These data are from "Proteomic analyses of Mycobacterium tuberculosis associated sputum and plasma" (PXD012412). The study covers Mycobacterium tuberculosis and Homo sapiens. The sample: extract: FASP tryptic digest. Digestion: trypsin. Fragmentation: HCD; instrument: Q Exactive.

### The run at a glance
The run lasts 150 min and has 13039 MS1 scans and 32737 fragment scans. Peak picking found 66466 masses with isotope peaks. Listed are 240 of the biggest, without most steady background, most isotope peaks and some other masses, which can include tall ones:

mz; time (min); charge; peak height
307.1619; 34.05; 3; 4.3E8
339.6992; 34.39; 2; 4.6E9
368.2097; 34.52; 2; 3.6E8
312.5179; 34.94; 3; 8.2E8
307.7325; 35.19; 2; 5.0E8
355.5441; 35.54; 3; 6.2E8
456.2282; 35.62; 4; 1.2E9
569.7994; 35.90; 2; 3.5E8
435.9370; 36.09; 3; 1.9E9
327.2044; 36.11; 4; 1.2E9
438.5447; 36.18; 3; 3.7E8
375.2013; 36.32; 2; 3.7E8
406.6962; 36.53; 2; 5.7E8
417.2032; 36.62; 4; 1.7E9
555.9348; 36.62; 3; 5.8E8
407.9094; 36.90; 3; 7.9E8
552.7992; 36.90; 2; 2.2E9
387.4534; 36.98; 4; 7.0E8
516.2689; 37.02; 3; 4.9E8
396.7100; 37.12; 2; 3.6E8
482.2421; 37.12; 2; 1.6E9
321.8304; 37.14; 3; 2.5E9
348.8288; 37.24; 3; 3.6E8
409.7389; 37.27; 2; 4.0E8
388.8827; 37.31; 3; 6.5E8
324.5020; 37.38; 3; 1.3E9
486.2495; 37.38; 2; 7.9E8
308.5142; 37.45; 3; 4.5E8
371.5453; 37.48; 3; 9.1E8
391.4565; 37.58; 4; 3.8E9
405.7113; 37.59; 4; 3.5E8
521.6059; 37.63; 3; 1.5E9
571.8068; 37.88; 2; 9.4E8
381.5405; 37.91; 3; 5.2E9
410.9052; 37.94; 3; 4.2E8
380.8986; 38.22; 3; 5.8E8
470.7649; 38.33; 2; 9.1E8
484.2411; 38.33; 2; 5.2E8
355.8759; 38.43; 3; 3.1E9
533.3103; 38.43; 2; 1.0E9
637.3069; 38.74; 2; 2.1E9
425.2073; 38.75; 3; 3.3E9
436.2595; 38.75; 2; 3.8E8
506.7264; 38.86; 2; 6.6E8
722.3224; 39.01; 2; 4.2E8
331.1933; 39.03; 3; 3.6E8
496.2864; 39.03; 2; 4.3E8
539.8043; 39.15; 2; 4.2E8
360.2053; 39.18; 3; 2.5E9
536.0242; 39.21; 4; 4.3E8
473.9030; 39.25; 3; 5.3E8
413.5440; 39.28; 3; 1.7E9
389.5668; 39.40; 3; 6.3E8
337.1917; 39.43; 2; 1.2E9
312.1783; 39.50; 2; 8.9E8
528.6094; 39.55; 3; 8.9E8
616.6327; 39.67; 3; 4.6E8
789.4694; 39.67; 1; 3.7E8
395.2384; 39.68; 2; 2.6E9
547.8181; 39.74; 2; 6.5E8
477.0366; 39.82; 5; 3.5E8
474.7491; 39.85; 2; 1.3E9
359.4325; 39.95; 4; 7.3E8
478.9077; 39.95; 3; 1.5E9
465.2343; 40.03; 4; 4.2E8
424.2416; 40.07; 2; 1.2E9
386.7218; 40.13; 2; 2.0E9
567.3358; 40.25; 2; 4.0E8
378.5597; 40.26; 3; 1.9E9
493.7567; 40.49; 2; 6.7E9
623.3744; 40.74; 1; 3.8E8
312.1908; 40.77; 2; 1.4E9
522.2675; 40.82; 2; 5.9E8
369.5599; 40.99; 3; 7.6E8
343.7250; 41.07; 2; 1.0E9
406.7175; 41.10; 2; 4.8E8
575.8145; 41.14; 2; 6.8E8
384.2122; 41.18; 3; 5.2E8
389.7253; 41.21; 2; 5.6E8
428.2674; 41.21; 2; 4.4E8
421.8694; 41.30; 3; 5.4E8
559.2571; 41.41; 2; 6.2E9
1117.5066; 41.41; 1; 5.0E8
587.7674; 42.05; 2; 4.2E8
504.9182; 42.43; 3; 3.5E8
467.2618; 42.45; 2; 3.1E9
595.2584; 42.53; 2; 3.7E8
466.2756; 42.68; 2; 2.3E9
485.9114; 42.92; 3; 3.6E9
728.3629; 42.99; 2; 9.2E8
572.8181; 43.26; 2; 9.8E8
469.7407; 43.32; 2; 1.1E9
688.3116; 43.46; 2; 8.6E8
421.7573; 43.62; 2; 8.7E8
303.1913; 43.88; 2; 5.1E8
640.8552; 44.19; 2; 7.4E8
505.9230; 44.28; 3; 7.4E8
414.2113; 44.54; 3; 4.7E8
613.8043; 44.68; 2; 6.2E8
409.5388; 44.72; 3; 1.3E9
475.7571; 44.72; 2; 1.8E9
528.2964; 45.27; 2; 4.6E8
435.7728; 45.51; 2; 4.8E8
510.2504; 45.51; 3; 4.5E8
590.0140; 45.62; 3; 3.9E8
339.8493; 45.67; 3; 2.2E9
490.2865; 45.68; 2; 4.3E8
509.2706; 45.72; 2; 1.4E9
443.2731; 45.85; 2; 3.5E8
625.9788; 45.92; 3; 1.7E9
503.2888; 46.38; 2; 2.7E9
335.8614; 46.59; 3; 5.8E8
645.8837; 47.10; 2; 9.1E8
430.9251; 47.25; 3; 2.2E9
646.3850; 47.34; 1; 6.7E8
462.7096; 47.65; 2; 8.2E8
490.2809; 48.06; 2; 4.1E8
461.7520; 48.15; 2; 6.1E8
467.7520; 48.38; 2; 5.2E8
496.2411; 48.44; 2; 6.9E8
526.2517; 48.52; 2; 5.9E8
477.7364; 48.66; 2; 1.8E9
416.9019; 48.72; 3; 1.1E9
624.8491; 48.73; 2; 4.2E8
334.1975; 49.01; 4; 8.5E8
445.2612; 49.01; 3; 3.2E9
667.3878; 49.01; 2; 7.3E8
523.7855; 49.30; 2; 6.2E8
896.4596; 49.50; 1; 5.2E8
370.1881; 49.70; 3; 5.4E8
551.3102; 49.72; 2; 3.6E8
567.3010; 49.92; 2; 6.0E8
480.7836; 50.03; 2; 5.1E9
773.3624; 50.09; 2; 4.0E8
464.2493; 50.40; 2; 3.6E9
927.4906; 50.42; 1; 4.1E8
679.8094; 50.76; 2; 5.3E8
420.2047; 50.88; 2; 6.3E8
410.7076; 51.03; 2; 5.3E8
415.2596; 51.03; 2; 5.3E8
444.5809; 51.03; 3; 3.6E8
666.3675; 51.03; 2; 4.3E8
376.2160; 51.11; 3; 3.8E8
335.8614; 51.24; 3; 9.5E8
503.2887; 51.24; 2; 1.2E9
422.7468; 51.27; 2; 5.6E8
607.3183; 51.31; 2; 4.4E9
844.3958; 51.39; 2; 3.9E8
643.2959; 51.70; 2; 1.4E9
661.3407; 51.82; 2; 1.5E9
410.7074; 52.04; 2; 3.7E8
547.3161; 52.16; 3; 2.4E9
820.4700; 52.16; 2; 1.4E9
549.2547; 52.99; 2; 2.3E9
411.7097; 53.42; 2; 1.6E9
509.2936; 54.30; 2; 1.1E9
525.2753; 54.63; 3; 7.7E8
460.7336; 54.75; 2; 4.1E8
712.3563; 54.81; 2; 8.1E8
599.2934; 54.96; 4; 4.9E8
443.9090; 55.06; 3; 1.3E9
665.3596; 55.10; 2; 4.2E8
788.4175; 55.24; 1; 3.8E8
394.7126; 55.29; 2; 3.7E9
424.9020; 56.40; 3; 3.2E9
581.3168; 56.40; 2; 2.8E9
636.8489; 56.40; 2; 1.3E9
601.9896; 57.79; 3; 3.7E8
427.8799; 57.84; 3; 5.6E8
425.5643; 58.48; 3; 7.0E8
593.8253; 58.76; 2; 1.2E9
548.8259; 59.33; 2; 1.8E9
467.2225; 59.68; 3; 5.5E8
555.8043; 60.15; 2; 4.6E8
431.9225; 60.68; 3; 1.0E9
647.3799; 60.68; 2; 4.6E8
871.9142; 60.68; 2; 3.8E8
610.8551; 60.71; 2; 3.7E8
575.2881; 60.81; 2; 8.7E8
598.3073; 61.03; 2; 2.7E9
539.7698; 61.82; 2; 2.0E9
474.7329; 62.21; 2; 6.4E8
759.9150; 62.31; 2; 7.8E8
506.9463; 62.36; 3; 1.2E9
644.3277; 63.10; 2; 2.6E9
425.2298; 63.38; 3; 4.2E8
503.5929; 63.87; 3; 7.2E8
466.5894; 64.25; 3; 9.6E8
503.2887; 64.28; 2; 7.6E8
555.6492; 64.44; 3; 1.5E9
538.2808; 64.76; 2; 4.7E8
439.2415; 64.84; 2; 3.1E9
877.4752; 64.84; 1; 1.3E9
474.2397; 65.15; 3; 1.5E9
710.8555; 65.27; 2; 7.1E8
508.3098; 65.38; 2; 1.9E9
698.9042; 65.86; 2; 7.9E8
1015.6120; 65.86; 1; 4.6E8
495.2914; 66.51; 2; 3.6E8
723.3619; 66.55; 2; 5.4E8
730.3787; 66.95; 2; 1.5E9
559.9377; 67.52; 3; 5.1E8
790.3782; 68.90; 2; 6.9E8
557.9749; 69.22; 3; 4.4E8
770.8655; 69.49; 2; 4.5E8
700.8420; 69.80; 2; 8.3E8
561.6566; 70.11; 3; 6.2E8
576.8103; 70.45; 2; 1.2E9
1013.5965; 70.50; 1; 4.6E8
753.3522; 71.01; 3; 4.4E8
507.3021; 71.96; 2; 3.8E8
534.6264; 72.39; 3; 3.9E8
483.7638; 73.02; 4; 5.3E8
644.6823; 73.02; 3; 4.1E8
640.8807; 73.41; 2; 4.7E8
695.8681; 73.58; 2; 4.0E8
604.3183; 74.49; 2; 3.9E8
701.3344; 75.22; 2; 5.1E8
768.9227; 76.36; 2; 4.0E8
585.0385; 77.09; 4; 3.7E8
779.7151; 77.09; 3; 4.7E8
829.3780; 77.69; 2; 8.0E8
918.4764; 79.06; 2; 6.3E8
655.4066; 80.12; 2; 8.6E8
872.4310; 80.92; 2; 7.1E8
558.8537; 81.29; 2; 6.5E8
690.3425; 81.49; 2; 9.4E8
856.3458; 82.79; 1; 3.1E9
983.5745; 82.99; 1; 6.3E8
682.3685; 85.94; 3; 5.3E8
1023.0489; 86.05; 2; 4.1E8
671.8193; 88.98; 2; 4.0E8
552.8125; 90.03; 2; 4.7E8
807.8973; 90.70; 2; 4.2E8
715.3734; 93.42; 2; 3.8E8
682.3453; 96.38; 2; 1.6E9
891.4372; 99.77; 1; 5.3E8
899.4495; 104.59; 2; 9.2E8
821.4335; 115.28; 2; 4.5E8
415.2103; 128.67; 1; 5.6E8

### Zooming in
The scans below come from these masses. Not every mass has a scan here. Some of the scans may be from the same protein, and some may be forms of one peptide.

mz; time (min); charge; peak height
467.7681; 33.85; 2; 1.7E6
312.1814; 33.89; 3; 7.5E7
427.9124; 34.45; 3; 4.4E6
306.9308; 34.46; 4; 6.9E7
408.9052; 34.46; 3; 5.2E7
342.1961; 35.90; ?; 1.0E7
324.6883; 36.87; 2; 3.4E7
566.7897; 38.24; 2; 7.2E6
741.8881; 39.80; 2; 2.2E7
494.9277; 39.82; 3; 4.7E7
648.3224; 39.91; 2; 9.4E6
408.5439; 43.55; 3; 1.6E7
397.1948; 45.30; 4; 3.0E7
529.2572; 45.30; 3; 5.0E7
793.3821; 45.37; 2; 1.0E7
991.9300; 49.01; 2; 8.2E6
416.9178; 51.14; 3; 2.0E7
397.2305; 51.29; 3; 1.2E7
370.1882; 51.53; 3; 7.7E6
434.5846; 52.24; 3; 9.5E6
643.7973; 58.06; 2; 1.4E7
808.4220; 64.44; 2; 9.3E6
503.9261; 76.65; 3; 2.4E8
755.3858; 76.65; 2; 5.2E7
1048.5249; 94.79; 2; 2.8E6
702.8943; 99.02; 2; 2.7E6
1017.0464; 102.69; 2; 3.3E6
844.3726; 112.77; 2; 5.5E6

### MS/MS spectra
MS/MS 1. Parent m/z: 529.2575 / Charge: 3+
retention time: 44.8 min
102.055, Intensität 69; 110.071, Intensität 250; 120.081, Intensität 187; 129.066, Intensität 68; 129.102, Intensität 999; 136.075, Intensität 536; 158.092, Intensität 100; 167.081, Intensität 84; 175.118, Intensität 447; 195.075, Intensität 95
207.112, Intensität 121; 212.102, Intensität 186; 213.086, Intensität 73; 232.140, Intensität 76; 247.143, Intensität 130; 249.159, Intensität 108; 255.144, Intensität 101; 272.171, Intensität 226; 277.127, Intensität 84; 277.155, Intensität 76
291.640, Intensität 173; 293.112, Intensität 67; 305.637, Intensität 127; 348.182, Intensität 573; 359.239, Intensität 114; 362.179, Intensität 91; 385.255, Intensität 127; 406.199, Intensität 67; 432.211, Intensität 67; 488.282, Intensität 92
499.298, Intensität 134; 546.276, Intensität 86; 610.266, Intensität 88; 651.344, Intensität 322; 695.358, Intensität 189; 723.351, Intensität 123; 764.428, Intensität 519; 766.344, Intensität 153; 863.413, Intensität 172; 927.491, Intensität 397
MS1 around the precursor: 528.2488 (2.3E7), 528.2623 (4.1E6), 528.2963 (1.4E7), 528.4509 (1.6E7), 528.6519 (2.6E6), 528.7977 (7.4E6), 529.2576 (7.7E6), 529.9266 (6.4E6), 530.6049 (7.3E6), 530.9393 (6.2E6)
Candidate peptides: {"SRDH(cam)GLPGYNAWR": "30%", "SRD(cam)HGLPGYNAWR": "5%", "none of these": "65%"}
Same sequence; the site is what is uncertain.
From: Myeloperoxidase (MPO, P05164) (or a close relative), if the peptide is right
Annotation, assuming the first: [(110.071, "imm H"), (136.075, "imm Y"), (158.092, "y1-NH3"), (175.118, "y1"), (277.127, "b4^2"), (305.637, "b5^2"), (362.179, "b6^2"), (432.211, "y7^2"), (546.276, "y4"), (610.266, "b5"), (695.358, "a6"), (723.351, "b6"), (863.413, "y7")]

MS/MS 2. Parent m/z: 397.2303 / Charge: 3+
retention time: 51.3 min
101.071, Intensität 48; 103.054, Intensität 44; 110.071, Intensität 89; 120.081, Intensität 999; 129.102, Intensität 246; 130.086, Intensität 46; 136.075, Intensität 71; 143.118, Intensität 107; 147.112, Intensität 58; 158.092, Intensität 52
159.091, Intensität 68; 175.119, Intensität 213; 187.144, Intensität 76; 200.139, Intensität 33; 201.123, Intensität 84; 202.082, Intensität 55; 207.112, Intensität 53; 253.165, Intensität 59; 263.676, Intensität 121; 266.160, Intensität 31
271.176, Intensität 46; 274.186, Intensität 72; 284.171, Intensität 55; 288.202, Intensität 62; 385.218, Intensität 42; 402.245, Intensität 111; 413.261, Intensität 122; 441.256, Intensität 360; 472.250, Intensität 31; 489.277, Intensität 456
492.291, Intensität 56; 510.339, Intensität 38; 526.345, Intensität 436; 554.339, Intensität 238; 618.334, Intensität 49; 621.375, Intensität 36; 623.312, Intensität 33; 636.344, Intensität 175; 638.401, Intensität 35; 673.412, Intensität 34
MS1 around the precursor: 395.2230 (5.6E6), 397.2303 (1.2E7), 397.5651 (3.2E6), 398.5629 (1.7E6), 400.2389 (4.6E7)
Candidate peptides: {"LRGGGIFSNLR": "99%"}
From: CD177 antigen (CD177, Q8N6Q3)
Annotation: [(120.081, "imm F"), (158.092, "y1-NH3"), (175.119, "y1"), (202.082, "internal SN"), (253.165, "b2-NH3"), (271.176, "y2-NH3"), (288.202, "y2"), (385.218, "y3-NH3"), (402.245, "y3"), (413.261, "a5"), (441.256, "b5"), (472.250, "y4-NH3"), (489.277, "y4"), (526.345, "a6"), (554.339, "b6"), (618.334, "y5-H2O"), (636.344, "y5")]

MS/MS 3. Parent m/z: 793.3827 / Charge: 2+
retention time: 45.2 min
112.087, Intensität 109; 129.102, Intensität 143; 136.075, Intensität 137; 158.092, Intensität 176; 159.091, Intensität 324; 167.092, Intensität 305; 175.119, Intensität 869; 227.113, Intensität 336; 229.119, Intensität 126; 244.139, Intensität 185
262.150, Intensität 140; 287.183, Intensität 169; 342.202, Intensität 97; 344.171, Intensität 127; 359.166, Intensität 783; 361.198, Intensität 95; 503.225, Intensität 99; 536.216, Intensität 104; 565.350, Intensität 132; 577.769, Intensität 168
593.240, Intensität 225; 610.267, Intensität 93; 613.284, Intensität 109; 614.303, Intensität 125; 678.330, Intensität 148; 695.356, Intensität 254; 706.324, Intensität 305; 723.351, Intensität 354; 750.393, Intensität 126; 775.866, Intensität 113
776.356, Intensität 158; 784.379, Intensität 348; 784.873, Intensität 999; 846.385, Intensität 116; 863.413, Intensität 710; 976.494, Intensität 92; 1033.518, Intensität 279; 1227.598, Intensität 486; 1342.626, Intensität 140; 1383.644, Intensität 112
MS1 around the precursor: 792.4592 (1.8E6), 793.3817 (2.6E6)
Candidate peptides: {"SRDH(cam)GLPGYNAWR": "90%"}
From: Myeloperoxidase (MPO, P05164) (or a close relative)
Annotation: [(112.087, "imm R-NH3"), (136.075, "imm Y"), (158.092, "y1-NH3"), (159.091, "imm W"), (175.119, "y1"), (227.113, "b2-NH3"), (244.139, "b2"), (344.171, "y2-NH3"), (359.166, "b3"), (361.198, "y2"), (503.225, "internal PGYNA"), (536.216, "b4-NH3"), (577.769, "b10^2"), (593.240, "b5-NH3"), (610.267, "b5"), (613.284, "b11^2"), (614.303, "y10^2"), (695.356, "a6"), (706.324, "b12^2"), (723.351, "b6"), (784.379, "parent-H2O^2"), (784.873, "parent-NH3^2"), (846.385, "y7-NH3"), (863.413, "y7"), (976.494, "y8"), (1033.518, "y9"), (1227.598, "y10"), (1342.626, "y11")]

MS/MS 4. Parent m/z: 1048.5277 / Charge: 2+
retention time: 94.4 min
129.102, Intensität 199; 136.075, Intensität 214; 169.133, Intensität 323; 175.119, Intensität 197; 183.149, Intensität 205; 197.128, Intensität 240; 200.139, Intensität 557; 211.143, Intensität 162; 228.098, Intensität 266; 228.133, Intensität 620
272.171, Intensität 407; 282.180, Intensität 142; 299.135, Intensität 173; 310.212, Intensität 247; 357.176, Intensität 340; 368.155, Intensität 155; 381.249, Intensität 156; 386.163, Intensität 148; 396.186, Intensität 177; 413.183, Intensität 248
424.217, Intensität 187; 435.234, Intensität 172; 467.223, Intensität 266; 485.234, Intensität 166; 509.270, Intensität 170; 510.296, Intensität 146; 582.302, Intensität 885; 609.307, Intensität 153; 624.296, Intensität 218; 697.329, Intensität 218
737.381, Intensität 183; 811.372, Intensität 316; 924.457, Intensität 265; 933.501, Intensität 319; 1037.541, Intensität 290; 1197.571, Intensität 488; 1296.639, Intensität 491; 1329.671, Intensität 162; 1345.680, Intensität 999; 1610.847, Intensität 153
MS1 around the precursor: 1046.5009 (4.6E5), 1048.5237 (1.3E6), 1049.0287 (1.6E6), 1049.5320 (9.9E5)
Candidate peptides: {"NLEEPLASTYQDILYQAK": "75%", "none of these": "25%"}
From: Ras GTPase-activating-like protein IQGAP1 (IQGAP1, P46940), if the peptide is right
Annotation: [(129.102, "y1-H2O"), (136.075, "imm Y"), (200.139, "a2"), (228.133, "b2"), (357.176, "b3"), (509.270, "y4"), (1329.671, "y11"), (1610.847, "y14")]

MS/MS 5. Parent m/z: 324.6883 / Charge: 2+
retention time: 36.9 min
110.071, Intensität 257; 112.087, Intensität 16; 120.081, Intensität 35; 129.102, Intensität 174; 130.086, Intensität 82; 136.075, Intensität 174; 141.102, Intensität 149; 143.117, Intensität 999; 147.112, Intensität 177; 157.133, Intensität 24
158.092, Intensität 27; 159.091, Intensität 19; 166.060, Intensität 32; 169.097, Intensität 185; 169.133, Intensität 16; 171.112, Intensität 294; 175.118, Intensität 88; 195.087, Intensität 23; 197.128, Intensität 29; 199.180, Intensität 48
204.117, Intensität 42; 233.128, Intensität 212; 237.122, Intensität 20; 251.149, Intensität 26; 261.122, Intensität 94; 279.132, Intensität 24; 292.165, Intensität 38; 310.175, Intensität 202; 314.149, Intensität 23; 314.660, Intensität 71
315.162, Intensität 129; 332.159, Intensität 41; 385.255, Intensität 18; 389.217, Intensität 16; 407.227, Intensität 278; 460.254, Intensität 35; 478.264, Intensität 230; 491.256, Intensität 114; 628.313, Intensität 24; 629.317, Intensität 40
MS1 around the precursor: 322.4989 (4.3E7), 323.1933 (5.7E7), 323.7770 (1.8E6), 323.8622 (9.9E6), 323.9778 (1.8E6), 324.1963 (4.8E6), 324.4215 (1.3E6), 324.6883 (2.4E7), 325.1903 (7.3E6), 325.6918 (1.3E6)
Candidate peptides: {"GLAAFIG": "85%", "none of these": "15%"}
From: HNH nuclease domain-containing protein (CAB90_01561, A0A2I7W6F1, Mycobacterium tuberculosis)
Annotation: [(120.081, "imm F"), (143.117, "a2"), (171.112, "b2"), (389.217, "y4-H2O"), (407.227, "y4"), (460.254, "b5"), (478.264, "y5")]

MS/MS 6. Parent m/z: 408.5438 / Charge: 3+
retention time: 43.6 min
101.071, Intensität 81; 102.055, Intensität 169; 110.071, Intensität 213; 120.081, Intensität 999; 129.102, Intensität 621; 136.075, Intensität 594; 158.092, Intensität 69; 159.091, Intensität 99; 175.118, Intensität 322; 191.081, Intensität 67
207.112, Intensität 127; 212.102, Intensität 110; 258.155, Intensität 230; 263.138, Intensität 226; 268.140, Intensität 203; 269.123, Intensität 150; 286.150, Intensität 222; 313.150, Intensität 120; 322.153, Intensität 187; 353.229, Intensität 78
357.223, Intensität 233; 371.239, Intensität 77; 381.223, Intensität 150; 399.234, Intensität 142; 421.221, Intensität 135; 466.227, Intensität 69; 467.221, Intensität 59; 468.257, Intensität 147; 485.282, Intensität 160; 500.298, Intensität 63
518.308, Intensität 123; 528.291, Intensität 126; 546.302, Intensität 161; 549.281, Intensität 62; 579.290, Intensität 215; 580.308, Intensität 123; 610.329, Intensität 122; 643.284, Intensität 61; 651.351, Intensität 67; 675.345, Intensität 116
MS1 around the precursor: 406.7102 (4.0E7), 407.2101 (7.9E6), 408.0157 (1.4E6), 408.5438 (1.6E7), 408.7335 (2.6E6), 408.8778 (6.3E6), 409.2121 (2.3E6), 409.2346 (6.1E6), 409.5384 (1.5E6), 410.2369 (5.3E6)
Candidate peptides: {"ERLFEQVM(ox)R": "99%"}
From: Myeloperoxidase (MPO, P05164)
Annotation: [(101.071, "imm Q"), (102.055, "a1"), (120.081, "imm F"), (158.092, "y1-NH3"), (175.118, "y1"), (258.155, "a2"), (268.140, "b2-H2O"), (269.123, "b2-NH3"), (286.150, "b2"), (322.153, "y2"), (357.223, "y3-CH4SO"), (371.239, "a3"), (381.223, "b3-H2O"), (399.234, "b3"), (421.221, "y3"), (485.282, "y4-CH4SO"), (518.308, "a4"), (528.291, "b4-H2O"), (546.302, "b4"), (549.281, "y4"), (675.345, "b5")]

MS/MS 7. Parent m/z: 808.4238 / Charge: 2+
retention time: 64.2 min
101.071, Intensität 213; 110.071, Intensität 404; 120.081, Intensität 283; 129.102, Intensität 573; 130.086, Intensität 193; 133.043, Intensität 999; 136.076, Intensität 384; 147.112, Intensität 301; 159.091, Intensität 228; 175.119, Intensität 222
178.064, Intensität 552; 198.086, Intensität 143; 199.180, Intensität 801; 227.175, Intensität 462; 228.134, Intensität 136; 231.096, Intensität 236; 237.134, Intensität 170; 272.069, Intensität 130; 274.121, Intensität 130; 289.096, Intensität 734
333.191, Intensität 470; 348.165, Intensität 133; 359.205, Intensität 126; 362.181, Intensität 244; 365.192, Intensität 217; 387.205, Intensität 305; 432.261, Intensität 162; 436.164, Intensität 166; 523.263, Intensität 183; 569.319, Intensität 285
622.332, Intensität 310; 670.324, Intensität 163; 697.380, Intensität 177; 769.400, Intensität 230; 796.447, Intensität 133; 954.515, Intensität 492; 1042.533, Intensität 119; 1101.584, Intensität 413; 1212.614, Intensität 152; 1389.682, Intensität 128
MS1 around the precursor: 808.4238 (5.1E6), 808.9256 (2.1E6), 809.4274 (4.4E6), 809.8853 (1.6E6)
Candidate peptides: {"LLC(cam)QFGTVQHVWK": "99%"}
From: CD177 antigen (CD177, Q8N6Q3)
Annotation: [(101.071, "imm Q"), (110.071, "imm H"), (120.081, "imm F"), (129.102, "y1-H2O"), (130.086, "y1-NH3"), (133.043, "imm C(cam)"), (147.112, "y1"), (159.091, "imm W"), (199.180, "a2"), (227.175, "b2"), (228.134, "internal VQ"), (237.134, "internal HV"), (274.121, "internal LC(cam)"), (289.096, "internal C(cam)Q"), (333.191, "y2"), (359.205, "a3"), (365.192, "internal VQH"), (387.205, "b3"), (432.261, "y3"), (436.164, "internal C(cam)QF"), (569.319, "y4"), (697.380, "y5"), (796.447, "y6"), (954.515, "y8"), (1101.584, "y9"), (1212.614, "y10-NH3"), (1389.682, "y11")]

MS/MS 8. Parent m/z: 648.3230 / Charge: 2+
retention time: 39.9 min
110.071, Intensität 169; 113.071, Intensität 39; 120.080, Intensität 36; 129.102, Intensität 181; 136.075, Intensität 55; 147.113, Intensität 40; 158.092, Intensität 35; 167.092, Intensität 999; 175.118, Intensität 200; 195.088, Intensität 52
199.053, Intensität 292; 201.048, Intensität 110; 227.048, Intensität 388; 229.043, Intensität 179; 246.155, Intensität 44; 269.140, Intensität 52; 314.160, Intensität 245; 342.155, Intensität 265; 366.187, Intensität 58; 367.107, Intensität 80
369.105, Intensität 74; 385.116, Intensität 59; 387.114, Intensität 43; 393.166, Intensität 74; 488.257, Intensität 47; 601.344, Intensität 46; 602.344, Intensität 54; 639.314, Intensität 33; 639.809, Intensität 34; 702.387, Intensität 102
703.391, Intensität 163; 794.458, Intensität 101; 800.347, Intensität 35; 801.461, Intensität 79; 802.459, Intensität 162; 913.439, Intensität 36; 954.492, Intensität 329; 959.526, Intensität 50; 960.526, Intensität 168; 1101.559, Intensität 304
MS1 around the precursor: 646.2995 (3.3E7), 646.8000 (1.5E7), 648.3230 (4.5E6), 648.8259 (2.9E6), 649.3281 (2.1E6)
Candidate peptides: {"H(cam)FC(cam)GGALIHAR": "70%", "(cam)-HFC(cam)GGALIHAR": "20%"}
Same sequence; the site is what is uncertain.
From: Azurocidin (AZU1, P20160)
Annotation, assuming the first: [(110.071, "imm H"), (120.080, "imm F"), (158.092, "y1-NH3"), (167.092, "a1"), (175.118, "y1"), (246.155, "y2"), (314.160, "a2"), (342.155, "b2"), (366.187, "y3-NH3"), (639.314, "parent-H2O^2"), (639.809, "parent-NH3^2"), (794.458, "y8"), (800.347, "b7"), (913.439, "b8"), (954.492, "y9"), (1101.559, "y10")]

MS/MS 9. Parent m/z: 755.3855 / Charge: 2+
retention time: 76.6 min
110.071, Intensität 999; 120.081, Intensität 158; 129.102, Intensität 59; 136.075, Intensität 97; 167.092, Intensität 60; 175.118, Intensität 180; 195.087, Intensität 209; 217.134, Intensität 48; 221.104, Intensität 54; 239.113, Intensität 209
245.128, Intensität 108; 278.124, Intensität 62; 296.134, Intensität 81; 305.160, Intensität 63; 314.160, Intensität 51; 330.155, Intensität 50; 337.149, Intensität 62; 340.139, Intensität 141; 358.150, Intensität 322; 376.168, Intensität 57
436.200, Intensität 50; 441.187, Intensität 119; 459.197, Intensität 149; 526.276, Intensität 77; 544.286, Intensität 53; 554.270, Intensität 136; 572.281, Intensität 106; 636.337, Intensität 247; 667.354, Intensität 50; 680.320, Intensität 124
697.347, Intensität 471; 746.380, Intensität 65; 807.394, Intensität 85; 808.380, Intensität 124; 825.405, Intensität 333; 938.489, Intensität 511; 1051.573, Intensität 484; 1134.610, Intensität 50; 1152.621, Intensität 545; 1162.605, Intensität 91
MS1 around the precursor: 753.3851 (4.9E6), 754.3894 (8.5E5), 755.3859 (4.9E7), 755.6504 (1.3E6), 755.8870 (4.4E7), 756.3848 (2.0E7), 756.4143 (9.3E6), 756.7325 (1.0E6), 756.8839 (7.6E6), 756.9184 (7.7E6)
Candidate peptides: {"YGHTLIQPFMFR": "99%"}
From: Myeloperoxidase (MPO, P05164)
Annotation: [(110.071, "imm H"), (120.081, "imm F"), (136.075, "imm Y"), (167.092, "internal GH-CO"), (175.118, "y1"), (195.087, "internal GH"), (217.134, "internal PF-CO"), (221.104, "internal HT-H2O"), (239.113, "internal HT"), (245.128, "internal PF"), (278.124, "internal GHT-H2O"), (296.134, "internal GHT"), (305.160, "y2-NH3"), (330.155, "a3"), (340.139, "b3-H2O"), (358.150, "b3"), (376.168, "internal PFM"), (436.200, "y3-NH3"), (441.187, "b4-H2O"), (459.197, "b4"), (544.286, "a5"), (554.270, "b5-H2O"), (572.281, "b5"), (636.337, "y10-H2O^2"), (667.354, "b6-H2O"), (680.320, "y5-NH3"), (697.347, "y5"), (746.380, "parent-H2O^2"), (808.380, "y6-NH3"), (825.405, "y6"), (938.489, "y7"), (1051.573, "y8"), (1134.610, "y9-H2O"), (1152.621, "y9")]

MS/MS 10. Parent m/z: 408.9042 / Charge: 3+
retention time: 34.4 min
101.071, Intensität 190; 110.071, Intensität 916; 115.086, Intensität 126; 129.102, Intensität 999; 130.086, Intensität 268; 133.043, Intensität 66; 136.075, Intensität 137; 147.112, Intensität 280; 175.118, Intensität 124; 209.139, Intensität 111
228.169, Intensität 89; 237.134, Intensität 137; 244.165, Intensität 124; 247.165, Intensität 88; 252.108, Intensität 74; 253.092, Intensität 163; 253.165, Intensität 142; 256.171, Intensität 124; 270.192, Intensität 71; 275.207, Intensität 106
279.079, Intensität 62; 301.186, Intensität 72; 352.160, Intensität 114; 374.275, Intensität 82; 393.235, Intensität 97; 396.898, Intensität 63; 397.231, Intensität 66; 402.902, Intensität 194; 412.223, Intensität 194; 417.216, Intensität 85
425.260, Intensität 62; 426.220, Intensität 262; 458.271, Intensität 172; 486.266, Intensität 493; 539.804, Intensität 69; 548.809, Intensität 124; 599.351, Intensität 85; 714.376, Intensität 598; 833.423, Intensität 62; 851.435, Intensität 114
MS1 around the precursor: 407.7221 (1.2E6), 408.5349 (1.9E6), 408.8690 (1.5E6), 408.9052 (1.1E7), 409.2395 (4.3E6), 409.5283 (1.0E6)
Candidate peptides: {"LRSEIDHVKK": "99%"}
From: Keratin, type II cytoskeletal 6A (KRT6A, P02538) (or a close relative), a common contaminant
Annotation: [(110.071, "imm H"), (129.102, "y1-H2O"), (130.086, "y1-NH3"), (147.112, "y1"), (209.139, "internal HV-CO"), (228.169, "internal VK"), (237.134, "internal HV"), (253.092, "internal DH"), (253.165, "b2-NH3"), (256.171, "y4^2"), (270.192, "b2"), (275.207, "y2"), (352.160, "internal DHV"), (374.275, "y3"), (402.902, "parent-H2O^3"), (417.216, "b7-H2O^2"), (426.220, "b7^2"), (458.271, "a4"), (486.266, "b4"), (539.804, "b9^2"), (599.351, "b5"), (714.376, "b6"), (833.423, "b7-H2O"), (851.435, "b7")]

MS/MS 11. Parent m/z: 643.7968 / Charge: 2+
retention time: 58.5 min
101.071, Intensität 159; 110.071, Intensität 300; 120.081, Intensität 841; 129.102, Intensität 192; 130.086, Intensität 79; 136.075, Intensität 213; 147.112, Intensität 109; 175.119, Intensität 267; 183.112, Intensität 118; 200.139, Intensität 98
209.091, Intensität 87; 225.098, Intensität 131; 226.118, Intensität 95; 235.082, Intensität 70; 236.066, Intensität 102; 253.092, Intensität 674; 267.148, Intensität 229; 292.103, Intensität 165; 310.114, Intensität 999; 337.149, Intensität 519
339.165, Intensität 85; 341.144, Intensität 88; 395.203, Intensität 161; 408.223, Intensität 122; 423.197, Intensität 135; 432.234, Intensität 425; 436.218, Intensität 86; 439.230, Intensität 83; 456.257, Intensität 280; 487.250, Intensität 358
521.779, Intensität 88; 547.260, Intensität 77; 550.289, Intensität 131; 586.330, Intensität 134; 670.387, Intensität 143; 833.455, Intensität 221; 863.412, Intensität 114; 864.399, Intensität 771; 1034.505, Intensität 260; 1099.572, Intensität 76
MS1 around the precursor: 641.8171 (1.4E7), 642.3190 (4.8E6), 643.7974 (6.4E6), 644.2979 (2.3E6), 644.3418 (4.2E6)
Candidate peptides: {"DHGLPGYN(deam)AWR": "99%"}
From: Myeloperoxidase (MPO, P05164) (or a close relative)
Annotation: [(110.071, "imm H"), (136.075, "imm Y"), (175.119, "y1"), (225.098, "a2"), (235.082, "b2-H2O"), (253.092, "b2"), (292.103, "b3-H2O"), (310.114, "b3"), (395.203, "a4"), (423.197, "b4"), (432.234, "y3"), (547.260, "y4"), (864.399, "y7"), (1034.505, "y9")]

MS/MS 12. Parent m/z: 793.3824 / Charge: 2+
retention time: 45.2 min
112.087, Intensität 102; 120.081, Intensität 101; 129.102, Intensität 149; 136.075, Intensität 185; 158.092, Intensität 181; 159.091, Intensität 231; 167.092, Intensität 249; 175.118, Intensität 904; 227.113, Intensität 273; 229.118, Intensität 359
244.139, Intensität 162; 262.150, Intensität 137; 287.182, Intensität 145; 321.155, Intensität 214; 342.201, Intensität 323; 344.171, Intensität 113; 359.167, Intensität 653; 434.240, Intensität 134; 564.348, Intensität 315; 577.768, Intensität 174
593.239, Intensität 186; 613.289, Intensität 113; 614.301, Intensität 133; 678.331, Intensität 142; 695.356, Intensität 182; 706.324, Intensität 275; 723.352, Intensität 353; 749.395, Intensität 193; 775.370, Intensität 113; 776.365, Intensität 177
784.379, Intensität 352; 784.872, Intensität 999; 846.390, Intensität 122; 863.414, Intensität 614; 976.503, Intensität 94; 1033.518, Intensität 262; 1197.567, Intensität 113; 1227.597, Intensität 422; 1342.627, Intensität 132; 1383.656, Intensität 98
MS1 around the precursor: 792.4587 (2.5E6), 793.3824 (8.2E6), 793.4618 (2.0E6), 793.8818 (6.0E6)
Same precursor as scan 3 and at about the same time. Recurring here: that scan's b12^2, y1, y7, y8, y9, y10, y10^2 and y11.
Candidate peptides: {"SRDH(cam)GLPGYNAWR": "90%"}
From: Myeloperoxidase (MPO, P05164) (or a close relative)
Annotation: [(112.087, "imm R-NH3"), (136.075, "imm Y"), (158.092, "y1-NH3"), (159.091, "imm W"), (175.118, "y1"), (227.113, "b2-NH3"), (244.139, "b2"), (344.171, "y2-NH3"), (359.167, "b3"), (577.768, "b10^2"), (593.239, "b5-NH3"), (613.289, "b11^2"), (614.301, "y10^2"), (695.356, "a6"), (706.324, "b12^2"), (723.352, "b6"), (784.379, "parent-H2O^2"), (784.872, "parent-NH3^2"), (846.390, "y7-NH3"), (863.414, "y7"), (976.503, "y8"), (1033.518, "y9"), (1227.597, "y10"), (1342.627, "y11")]

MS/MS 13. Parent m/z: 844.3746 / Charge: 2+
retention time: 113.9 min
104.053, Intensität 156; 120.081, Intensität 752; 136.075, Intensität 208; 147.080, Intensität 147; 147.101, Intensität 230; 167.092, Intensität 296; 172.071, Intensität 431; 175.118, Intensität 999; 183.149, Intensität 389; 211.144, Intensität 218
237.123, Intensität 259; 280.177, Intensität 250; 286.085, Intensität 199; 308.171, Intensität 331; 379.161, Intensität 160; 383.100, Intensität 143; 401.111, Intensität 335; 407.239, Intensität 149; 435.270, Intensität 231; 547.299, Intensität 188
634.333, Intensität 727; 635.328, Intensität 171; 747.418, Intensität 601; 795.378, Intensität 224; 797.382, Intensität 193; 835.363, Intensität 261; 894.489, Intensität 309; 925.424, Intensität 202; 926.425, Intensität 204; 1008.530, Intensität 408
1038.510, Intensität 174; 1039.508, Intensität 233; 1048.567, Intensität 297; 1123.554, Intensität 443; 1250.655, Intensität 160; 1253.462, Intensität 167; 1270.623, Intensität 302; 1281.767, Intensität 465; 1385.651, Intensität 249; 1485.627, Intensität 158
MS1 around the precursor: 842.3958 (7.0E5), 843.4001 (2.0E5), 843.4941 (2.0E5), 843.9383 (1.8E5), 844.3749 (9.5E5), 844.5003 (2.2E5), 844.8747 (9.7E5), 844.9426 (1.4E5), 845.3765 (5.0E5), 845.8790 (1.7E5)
Candidate peptides: {"GNMDFDNFISC(cam)LVR": "90%"}
From: Calpain small subunit 1 (CAPNS1, P04632)
Annotation: [(104.053, "imm M"), (120.081, "imm F"), (172.071, "b2"), (175.118, "y1"), (286.085, "b3-NH3"), (401.111, "b4-NH3"), (547.299, "y4"), (634.333, "y5"), (747.418, "y6"), (894.489, "y7"), (1008.530, "y8"), (1123.554, "y9"), (1270.623, "y10"), (1385.651, "y11")]

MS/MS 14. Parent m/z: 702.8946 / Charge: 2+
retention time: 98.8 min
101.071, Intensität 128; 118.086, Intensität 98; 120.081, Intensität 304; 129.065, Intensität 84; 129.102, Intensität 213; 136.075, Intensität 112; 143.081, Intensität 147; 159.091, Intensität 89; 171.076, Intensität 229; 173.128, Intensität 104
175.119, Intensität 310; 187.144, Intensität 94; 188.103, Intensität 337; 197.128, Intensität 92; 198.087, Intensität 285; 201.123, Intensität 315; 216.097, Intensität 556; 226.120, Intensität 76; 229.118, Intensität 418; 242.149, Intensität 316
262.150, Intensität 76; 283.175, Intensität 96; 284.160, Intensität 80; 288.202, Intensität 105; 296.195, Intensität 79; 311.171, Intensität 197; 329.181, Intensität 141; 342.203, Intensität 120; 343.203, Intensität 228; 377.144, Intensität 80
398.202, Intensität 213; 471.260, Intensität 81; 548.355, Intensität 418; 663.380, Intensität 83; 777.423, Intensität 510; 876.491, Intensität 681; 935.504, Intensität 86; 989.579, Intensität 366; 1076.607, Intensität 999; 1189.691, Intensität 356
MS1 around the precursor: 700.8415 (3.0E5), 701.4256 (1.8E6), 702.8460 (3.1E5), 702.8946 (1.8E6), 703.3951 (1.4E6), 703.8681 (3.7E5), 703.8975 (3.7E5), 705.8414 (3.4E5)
Candidate peptides: {"NTLSLVNDFIIR": "99%"}
From: Pancreatic secretory granule membrane major glycoprotein GP2 (GP2, P55259)
Annotation: [(120.081, "imm F"), (173.128, "internal LS-CO"), (175.119, "y1"), (188.103, "a2"), (198.087, "b2-H2O"), (201.123, "internal LS"), (216.097, "b2"), (288.202, "y2"), (311.171, "b3-H2O"), (329.181, "b3"), (377.144, "internal NDF"), (398.202, "b4-H2O"), (548.355, "y4"), (663.380, "y5"), (777.423, "y6"), (876.491, "y7"), (989.579, "y8"), (1076.607, "y9"), (1189.691, "y10")]

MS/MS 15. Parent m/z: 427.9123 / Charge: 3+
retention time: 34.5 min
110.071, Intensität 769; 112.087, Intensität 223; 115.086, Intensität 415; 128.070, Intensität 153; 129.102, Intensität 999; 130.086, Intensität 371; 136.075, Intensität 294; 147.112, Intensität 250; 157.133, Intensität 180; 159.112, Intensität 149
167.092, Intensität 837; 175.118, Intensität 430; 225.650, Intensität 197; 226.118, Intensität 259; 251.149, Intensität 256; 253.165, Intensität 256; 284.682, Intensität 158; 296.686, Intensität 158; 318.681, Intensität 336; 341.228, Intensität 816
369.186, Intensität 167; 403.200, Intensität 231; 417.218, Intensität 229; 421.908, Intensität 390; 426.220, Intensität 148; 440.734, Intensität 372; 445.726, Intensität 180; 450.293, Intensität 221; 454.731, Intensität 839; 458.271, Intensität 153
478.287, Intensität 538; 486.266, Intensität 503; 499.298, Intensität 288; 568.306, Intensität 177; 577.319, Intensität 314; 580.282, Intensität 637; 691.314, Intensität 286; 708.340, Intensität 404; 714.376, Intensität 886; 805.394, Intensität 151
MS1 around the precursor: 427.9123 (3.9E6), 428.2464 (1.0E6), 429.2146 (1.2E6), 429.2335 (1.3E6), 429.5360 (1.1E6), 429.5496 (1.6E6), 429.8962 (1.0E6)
Candidate peptides: {"LRSEIDH(cam)VKK": "35%", "LRSEIDHVK(cam)K": "5%", "none of these": "60%"}
Same sequence; the site is what is uncertain.
From: Keratin, type II cytoskeletal 6A (KRT6A, P02538) (or a close relative), a common contaminant, if the peptide is right
Annotation, assuming the first: [(110.071, "imm H"), (112.087, "imm R-NH3"), (129.102, "y1-H2O"), (130.086, "y1-NH3"), (147.112, "y1"), (253.165, "b2-NH3"), (284.682, "y4^2"), (421.908, "parent-H2O^3"), (445.726, "b7-H2O^2"), (454.731, "b7^2"), (458.271, "a4"), (486.266, "b4"), (714.376, "b6")]

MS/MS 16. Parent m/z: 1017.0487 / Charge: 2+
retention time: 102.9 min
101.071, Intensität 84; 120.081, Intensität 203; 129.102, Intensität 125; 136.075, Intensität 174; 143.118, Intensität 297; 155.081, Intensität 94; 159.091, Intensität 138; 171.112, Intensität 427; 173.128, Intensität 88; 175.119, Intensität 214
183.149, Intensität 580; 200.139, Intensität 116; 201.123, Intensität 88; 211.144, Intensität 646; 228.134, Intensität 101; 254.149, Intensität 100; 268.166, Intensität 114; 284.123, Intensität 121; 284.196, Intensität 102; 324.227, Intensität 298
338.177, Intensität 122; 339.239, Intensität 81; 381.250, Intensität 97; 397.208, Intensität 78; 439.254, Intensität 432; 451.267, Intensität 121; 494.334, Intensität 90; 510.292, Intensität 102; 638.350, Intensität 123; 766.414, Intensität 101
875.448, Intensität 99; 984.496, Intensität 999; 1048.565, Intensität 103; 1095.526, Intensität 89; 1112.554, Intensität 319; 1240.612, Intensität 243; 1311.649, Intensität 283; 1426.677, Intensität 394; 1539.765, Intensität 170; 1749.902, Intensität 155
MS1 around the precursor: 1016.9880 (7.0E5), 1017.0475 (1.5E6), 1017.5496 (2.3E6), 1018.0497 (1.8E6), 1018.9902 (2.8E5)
Candidate peptides: {"AVLPLLDAQQPC(cam)YLLYR": "99%"}
From: Twinfilin-2 (TWF2, Q6IBS0)
Annotation: [(101.071, "imm Q"), (136.075, "imm Y"), (143.118, "a2"), (171.112, "b2"), (175.119, "y1"), (183.149, "internal LP-CO"), (211.144, "internal LP"), (284.196, "b3"), (324.227, "internal LPL"), (381.250, "b4"), (439.254, "internal PLLD"), (451.267, "y3"), (494.334, "b5"), (510.292, "internal PLLDA"), (638.350, "internal PLLDAQ"), (875.448, "y14^2"), (984.496, "y7"), (1095.526, "y8-NH3"), (1112.554, "y8"), (1240.612, "y9"), (1311.649, "y10"), (1426.677, "y11"), (1539.765, "y12"), (1749.902, "y14")]

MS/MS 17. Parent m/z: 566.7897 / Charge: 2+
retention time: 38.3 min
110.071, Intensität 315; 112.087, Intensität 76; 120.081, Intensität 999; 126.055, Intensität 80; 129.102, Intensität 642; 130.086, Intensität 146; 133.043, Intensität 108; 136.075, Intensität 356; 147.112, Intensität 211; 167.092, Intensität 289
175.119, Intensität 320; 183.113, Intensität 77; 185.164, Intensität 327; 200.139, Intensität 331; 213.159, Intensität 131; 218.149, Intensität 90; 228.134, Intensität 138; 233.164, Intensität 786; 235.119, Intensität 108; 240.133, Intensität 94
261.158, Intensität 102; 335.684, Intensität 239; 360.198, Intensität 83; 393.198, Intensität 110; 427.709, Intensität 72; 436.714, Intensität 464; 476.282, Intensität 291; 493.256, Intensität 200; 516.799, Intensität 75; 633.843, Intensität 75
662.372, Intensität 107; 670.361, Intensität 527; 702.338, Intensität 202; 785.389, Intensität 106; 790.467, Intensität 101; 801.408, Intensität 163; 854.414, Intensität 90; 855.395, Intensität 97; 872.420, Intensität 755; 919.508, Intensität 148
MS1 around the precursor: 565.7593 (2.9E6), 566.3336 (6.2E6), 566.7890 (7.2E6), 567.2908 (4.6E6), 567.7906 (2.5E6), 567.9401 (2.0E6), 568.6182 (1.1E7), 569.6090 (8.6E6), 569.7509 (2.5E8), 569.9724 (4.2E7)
Candidate peptides: {"FISDH(cam)SITR": "75%", "none of these": "25%"}
From: Scavenger receptor cysteine-rich domain-containing protein DMBT1 (DMBT1, Q9UGM3), if the peptide is right
Annotation: [(110.071, "imm H"), (112.087, "imm R-NH3"), (120.081, "imm F"), (175.119, "y1"), (233.164, "a2"), (261.158, "b2"), (335.684, "y5^2"), (393.198, "y6^2"), (427.709, "y7-H2O^2"), (436.714, "y7^2"), (476.282, "y4"), (493.256, "y8^2"), (670.361, "y5"), (785.389, "y6"), (854.414, "y7-H2O"), (855.395, "y7-NH3"), (872.420, "y7")]

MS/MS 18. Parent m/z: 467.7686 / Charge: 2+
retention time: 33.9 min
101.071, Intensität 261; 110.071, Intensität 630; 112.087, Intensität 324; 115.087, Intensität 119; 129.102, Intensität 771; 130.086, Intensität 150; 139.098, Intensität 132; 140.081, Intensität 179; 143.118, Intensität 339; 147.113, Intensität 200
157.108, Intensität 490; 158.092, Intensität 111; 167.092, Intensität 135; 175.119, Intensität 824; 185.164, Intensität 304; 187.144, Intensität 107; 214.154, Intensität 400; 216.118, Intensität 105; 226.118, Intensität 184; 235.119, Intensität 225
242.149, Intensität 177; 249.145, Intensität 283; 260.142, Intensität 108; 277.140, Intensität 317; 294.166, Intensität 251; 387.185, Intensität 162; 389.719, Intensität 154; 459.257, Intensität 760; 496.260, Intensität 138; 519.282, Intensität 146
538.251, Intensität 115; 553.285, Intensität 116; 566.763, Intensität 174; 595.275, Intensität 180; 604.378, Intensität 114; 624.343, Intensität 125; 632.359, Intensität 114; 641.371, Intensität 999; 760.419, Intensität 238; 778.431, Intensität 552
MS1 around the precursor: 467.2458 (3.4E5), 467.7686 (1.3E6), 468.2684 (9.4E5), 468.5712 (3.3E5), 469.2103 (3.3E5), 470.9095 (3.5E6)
Candidate peptides: {"RHPQLQR": "99%"}
From: Neutrophil collagenase (MMP8, P22894)
Annotation: [(101.071, "imm Q"), (110.071, "imm H"), (112.087, "imm R-NH3"), (157.108, "y1-H2O"), (158.092, "y1-NH3"), (175.119, "y1"), (214.154, "internal QL-CO"), (226.118, "internal PQ"), (235.119, "internal HP"), (242.149, "internal QL"), (260.142, "b4^2"), (277.140, "b2-NH3"), (294.166, "b2"), (389.719, "y6^2"), (459.257, "parent-NH3^2"), (519.282, "b4"), (624.343, "y5-NH3"), (632.359, "b5"), (641.371, "y5"), (760.419, "b6"), (778.431, "y6")]

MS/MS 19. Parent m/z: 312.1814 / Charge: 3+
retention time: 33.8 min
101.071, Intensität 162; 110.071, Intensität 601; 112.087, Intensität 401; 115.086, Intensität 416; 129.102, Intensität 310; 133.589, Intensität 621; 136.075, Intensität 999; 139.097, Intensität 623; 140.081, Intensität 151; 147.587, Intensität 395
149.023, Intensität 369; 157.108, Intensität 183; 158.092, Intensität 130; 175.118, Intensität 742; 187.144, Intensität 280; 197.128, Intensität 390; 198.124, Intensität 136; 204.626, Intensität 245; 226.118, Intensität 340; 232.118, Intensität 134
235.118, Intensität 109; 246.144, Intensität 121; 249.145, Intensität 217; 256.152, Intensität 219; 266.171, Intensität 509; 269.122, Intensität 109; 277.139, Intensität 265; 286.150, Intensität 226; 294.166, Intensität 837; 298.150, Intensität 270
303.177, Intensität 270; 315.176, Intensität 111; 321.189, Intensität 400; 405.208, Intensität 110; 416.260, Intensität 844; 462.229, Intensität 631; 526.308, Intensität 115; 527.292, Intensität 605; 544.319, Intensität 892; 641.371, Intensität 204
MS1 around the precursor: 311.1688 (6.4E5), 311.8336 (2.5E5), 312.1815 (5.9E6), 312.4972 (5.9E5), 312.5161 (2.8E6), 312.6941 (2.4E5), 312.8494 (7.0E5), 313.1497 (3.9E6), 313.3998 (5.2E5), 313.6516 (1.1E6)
Same neutral mass as scan 18, in a different charge state and at about the same time. Recurring here: scan 18's b2, y1 and y5.
Candidate peptides: {"RHPQLQR": "99%"}
From: Neutrophil collagenase (MMP8, P22894)
Annotation: [(101.071, "imm Q"), (110.071, "imm H"), (112.087, "imm R-NH3"), (147.587, "b2^2"), (157.108, "y1-H2O"), (158.092, "y1-NH3"), (175.118, "y1"), (198.124, "internal PQ-CO"), (226.118, "internal PQ"), (235.118, "internal HP"), (266.171, "a2"), (277.139, "b2-NH3"), (286.150, "y2-NH3"), (294.166, "b2"), (303.177, "y2"), (321.189, "y5^2"), (416.260, "y3"), (526.308, "y4-H2O"), (527.292, "y4-NH3"), (544.319, "y4"), (641.371, "y5")]

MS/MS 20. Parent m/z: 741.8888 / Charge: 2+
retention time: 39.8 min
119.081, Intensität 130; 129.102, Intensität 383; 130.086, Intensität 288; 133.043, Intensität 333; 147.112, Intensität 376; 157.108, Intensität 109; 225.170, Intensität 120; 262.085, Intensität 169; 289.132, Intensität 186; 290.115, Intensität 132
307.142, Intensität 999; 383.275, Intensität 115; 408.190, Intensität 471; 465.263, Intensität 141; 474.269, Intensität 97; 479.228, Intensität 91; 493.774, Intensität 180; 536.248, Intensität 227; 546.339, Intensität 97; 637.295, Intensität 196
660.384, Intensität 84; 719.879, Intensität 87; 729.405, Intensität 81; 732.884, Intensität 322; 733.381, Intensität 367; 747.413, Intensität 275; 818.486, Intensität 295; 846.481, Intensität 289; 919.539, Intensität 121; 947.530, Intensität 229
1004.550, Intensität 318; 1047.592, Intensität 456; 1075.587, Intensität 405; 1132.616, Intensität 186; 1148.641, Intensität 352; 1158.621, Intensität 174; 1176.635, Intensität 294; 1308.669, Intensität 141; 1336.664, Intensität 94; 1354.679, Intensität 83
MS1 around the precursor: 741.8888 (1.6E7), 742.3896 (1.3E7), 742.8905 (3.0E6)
Candidate peptides: {"RIIYGGSVTGATC(cam)K": "99%"}
From: Triosephosphate isomerase (TPI1, P60174)
Annotation: [(129.102, "y1-H2O"), (130.086, "y1-NH3"), (133.043, "imm C(cam)"), (147.112, "y1"), (262.085, "internal TC(cam)"), (289.132, "y2-H2O"), (290.115, "y2-NH3"), (307.142, "y2"), (383.275, "b3"), (408.190, "y3"), (465.263, "b9-H2O^2"), (474.269, "b9^2"), (479.228, "y4"), (493.774, "b10-H2O^2"), (536.248, "y5"), (546.339, "b4"), (637.295, "y6"), (660.384, "b6"), (729.405, "b7-H2O"), (732.884, "parent-H2O^2"), (733.381, "parent-NH3^2"), (747.413, "b7"), (818.486, "a8"), (846.481, "b8"), (919.539, "a9"), (947.530, "b9"), (1004.550, "b10"), (1047.592, "a11"), (1075.587, "b11"), (1148.641, "a12"), (1158.621, "b12-H2O"), (1176.635, "b12"), (1308.669, "y13-H2O"), (1336.664, "b13")]

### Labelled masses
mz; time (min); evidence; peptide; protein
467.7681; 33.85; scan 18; RHPQLQR; MMP8
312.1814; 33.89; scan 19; RHPQLQR; MMP8
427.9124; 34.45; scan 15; LRSEIDH(cam)VKK (only a guess); KRT6A (or a close relative), a contaminant, if the peptide is right
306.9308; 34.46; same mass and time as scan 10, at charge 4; LRSEIDHVKK; KRT6A (or a close relative), a contaminant
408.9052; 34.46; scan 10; LRSEIDHVKK; KRT6A (or a close relative), a contaminant
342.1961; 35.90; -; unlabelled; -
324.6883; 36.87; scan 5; GLAAFIG; HNH nuclease domain-containing protein (A0A2I7W6F1)
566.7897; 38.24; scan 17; FISDH(cam)SITR (uncertain); DMBT1, if the peptide is right
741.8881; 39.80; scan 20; RIIYGGSVTGATC(cam)K; TPI1
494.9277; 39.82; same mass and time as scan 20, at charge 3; RIIYGGSVTGATC(cam)K; TPI1
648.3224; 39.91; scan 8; H(cam)FC(cam)GGALIHAR (site uncertain); AZU1
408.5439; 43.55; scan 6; ERLFEQVM(ox)R; MPO
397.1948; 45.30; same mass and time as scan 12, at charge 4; SRDH(cam)GLPGYNAWR; MPO (or a close relative)
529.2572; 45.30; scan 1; SRDH(cam)GLPGYNAWR (only a guess); MPO (or a close relative), if the peptide is right
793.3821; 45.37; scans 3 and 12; SRDH(cam)GLPGYNAWR; MPO (or a close relative)
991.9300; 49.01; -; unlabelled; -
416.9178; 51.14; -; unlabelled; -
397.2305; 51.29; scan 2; LRGGGIFSNLR; CD177
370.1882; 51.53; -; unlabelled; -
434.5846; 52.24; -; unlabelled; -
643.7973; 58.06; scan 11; DHGLPGYN(deam)AWR; MPO (or a close relative)
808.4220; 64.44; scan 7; LLC(cam)QFGTVQHVWK; CD177
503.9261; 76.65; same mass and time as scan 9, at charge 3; YGHTLIQPFMFR; MPO
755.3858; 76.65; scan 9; YGHTLIQPFMFR; MPO
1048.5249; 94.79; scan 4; NLEEPLASTYQDILYQAK (uncertain); IQGAP1, if the peptide is right
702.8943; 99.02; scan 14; NTLSLVNDFIIR; GP2
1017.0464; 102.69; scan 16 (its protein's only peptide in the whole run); AVLPLLDAQQPC(cam)YLLYR; TWF2 (rests on one peptide)
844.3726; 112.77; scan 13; GNMDFDNFISC(cam)LVR; CAPNS1

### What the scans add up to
- Scans 2 and 7: 2 peptides of CD177 antigen (CD177, Q8N6Q3). These scans cover residues 22-34 and 165-175 of its 437 residues.
- Scans 3, 6, 9, 11 and 12: 4 peptides of Myeloperoxidase (MPO, P05164). These scans cover residues 500-511, 570-578 and 591-603 of its 745 residues. 2 of the peptides could also come from a close relative. Scan 1 may belong here too.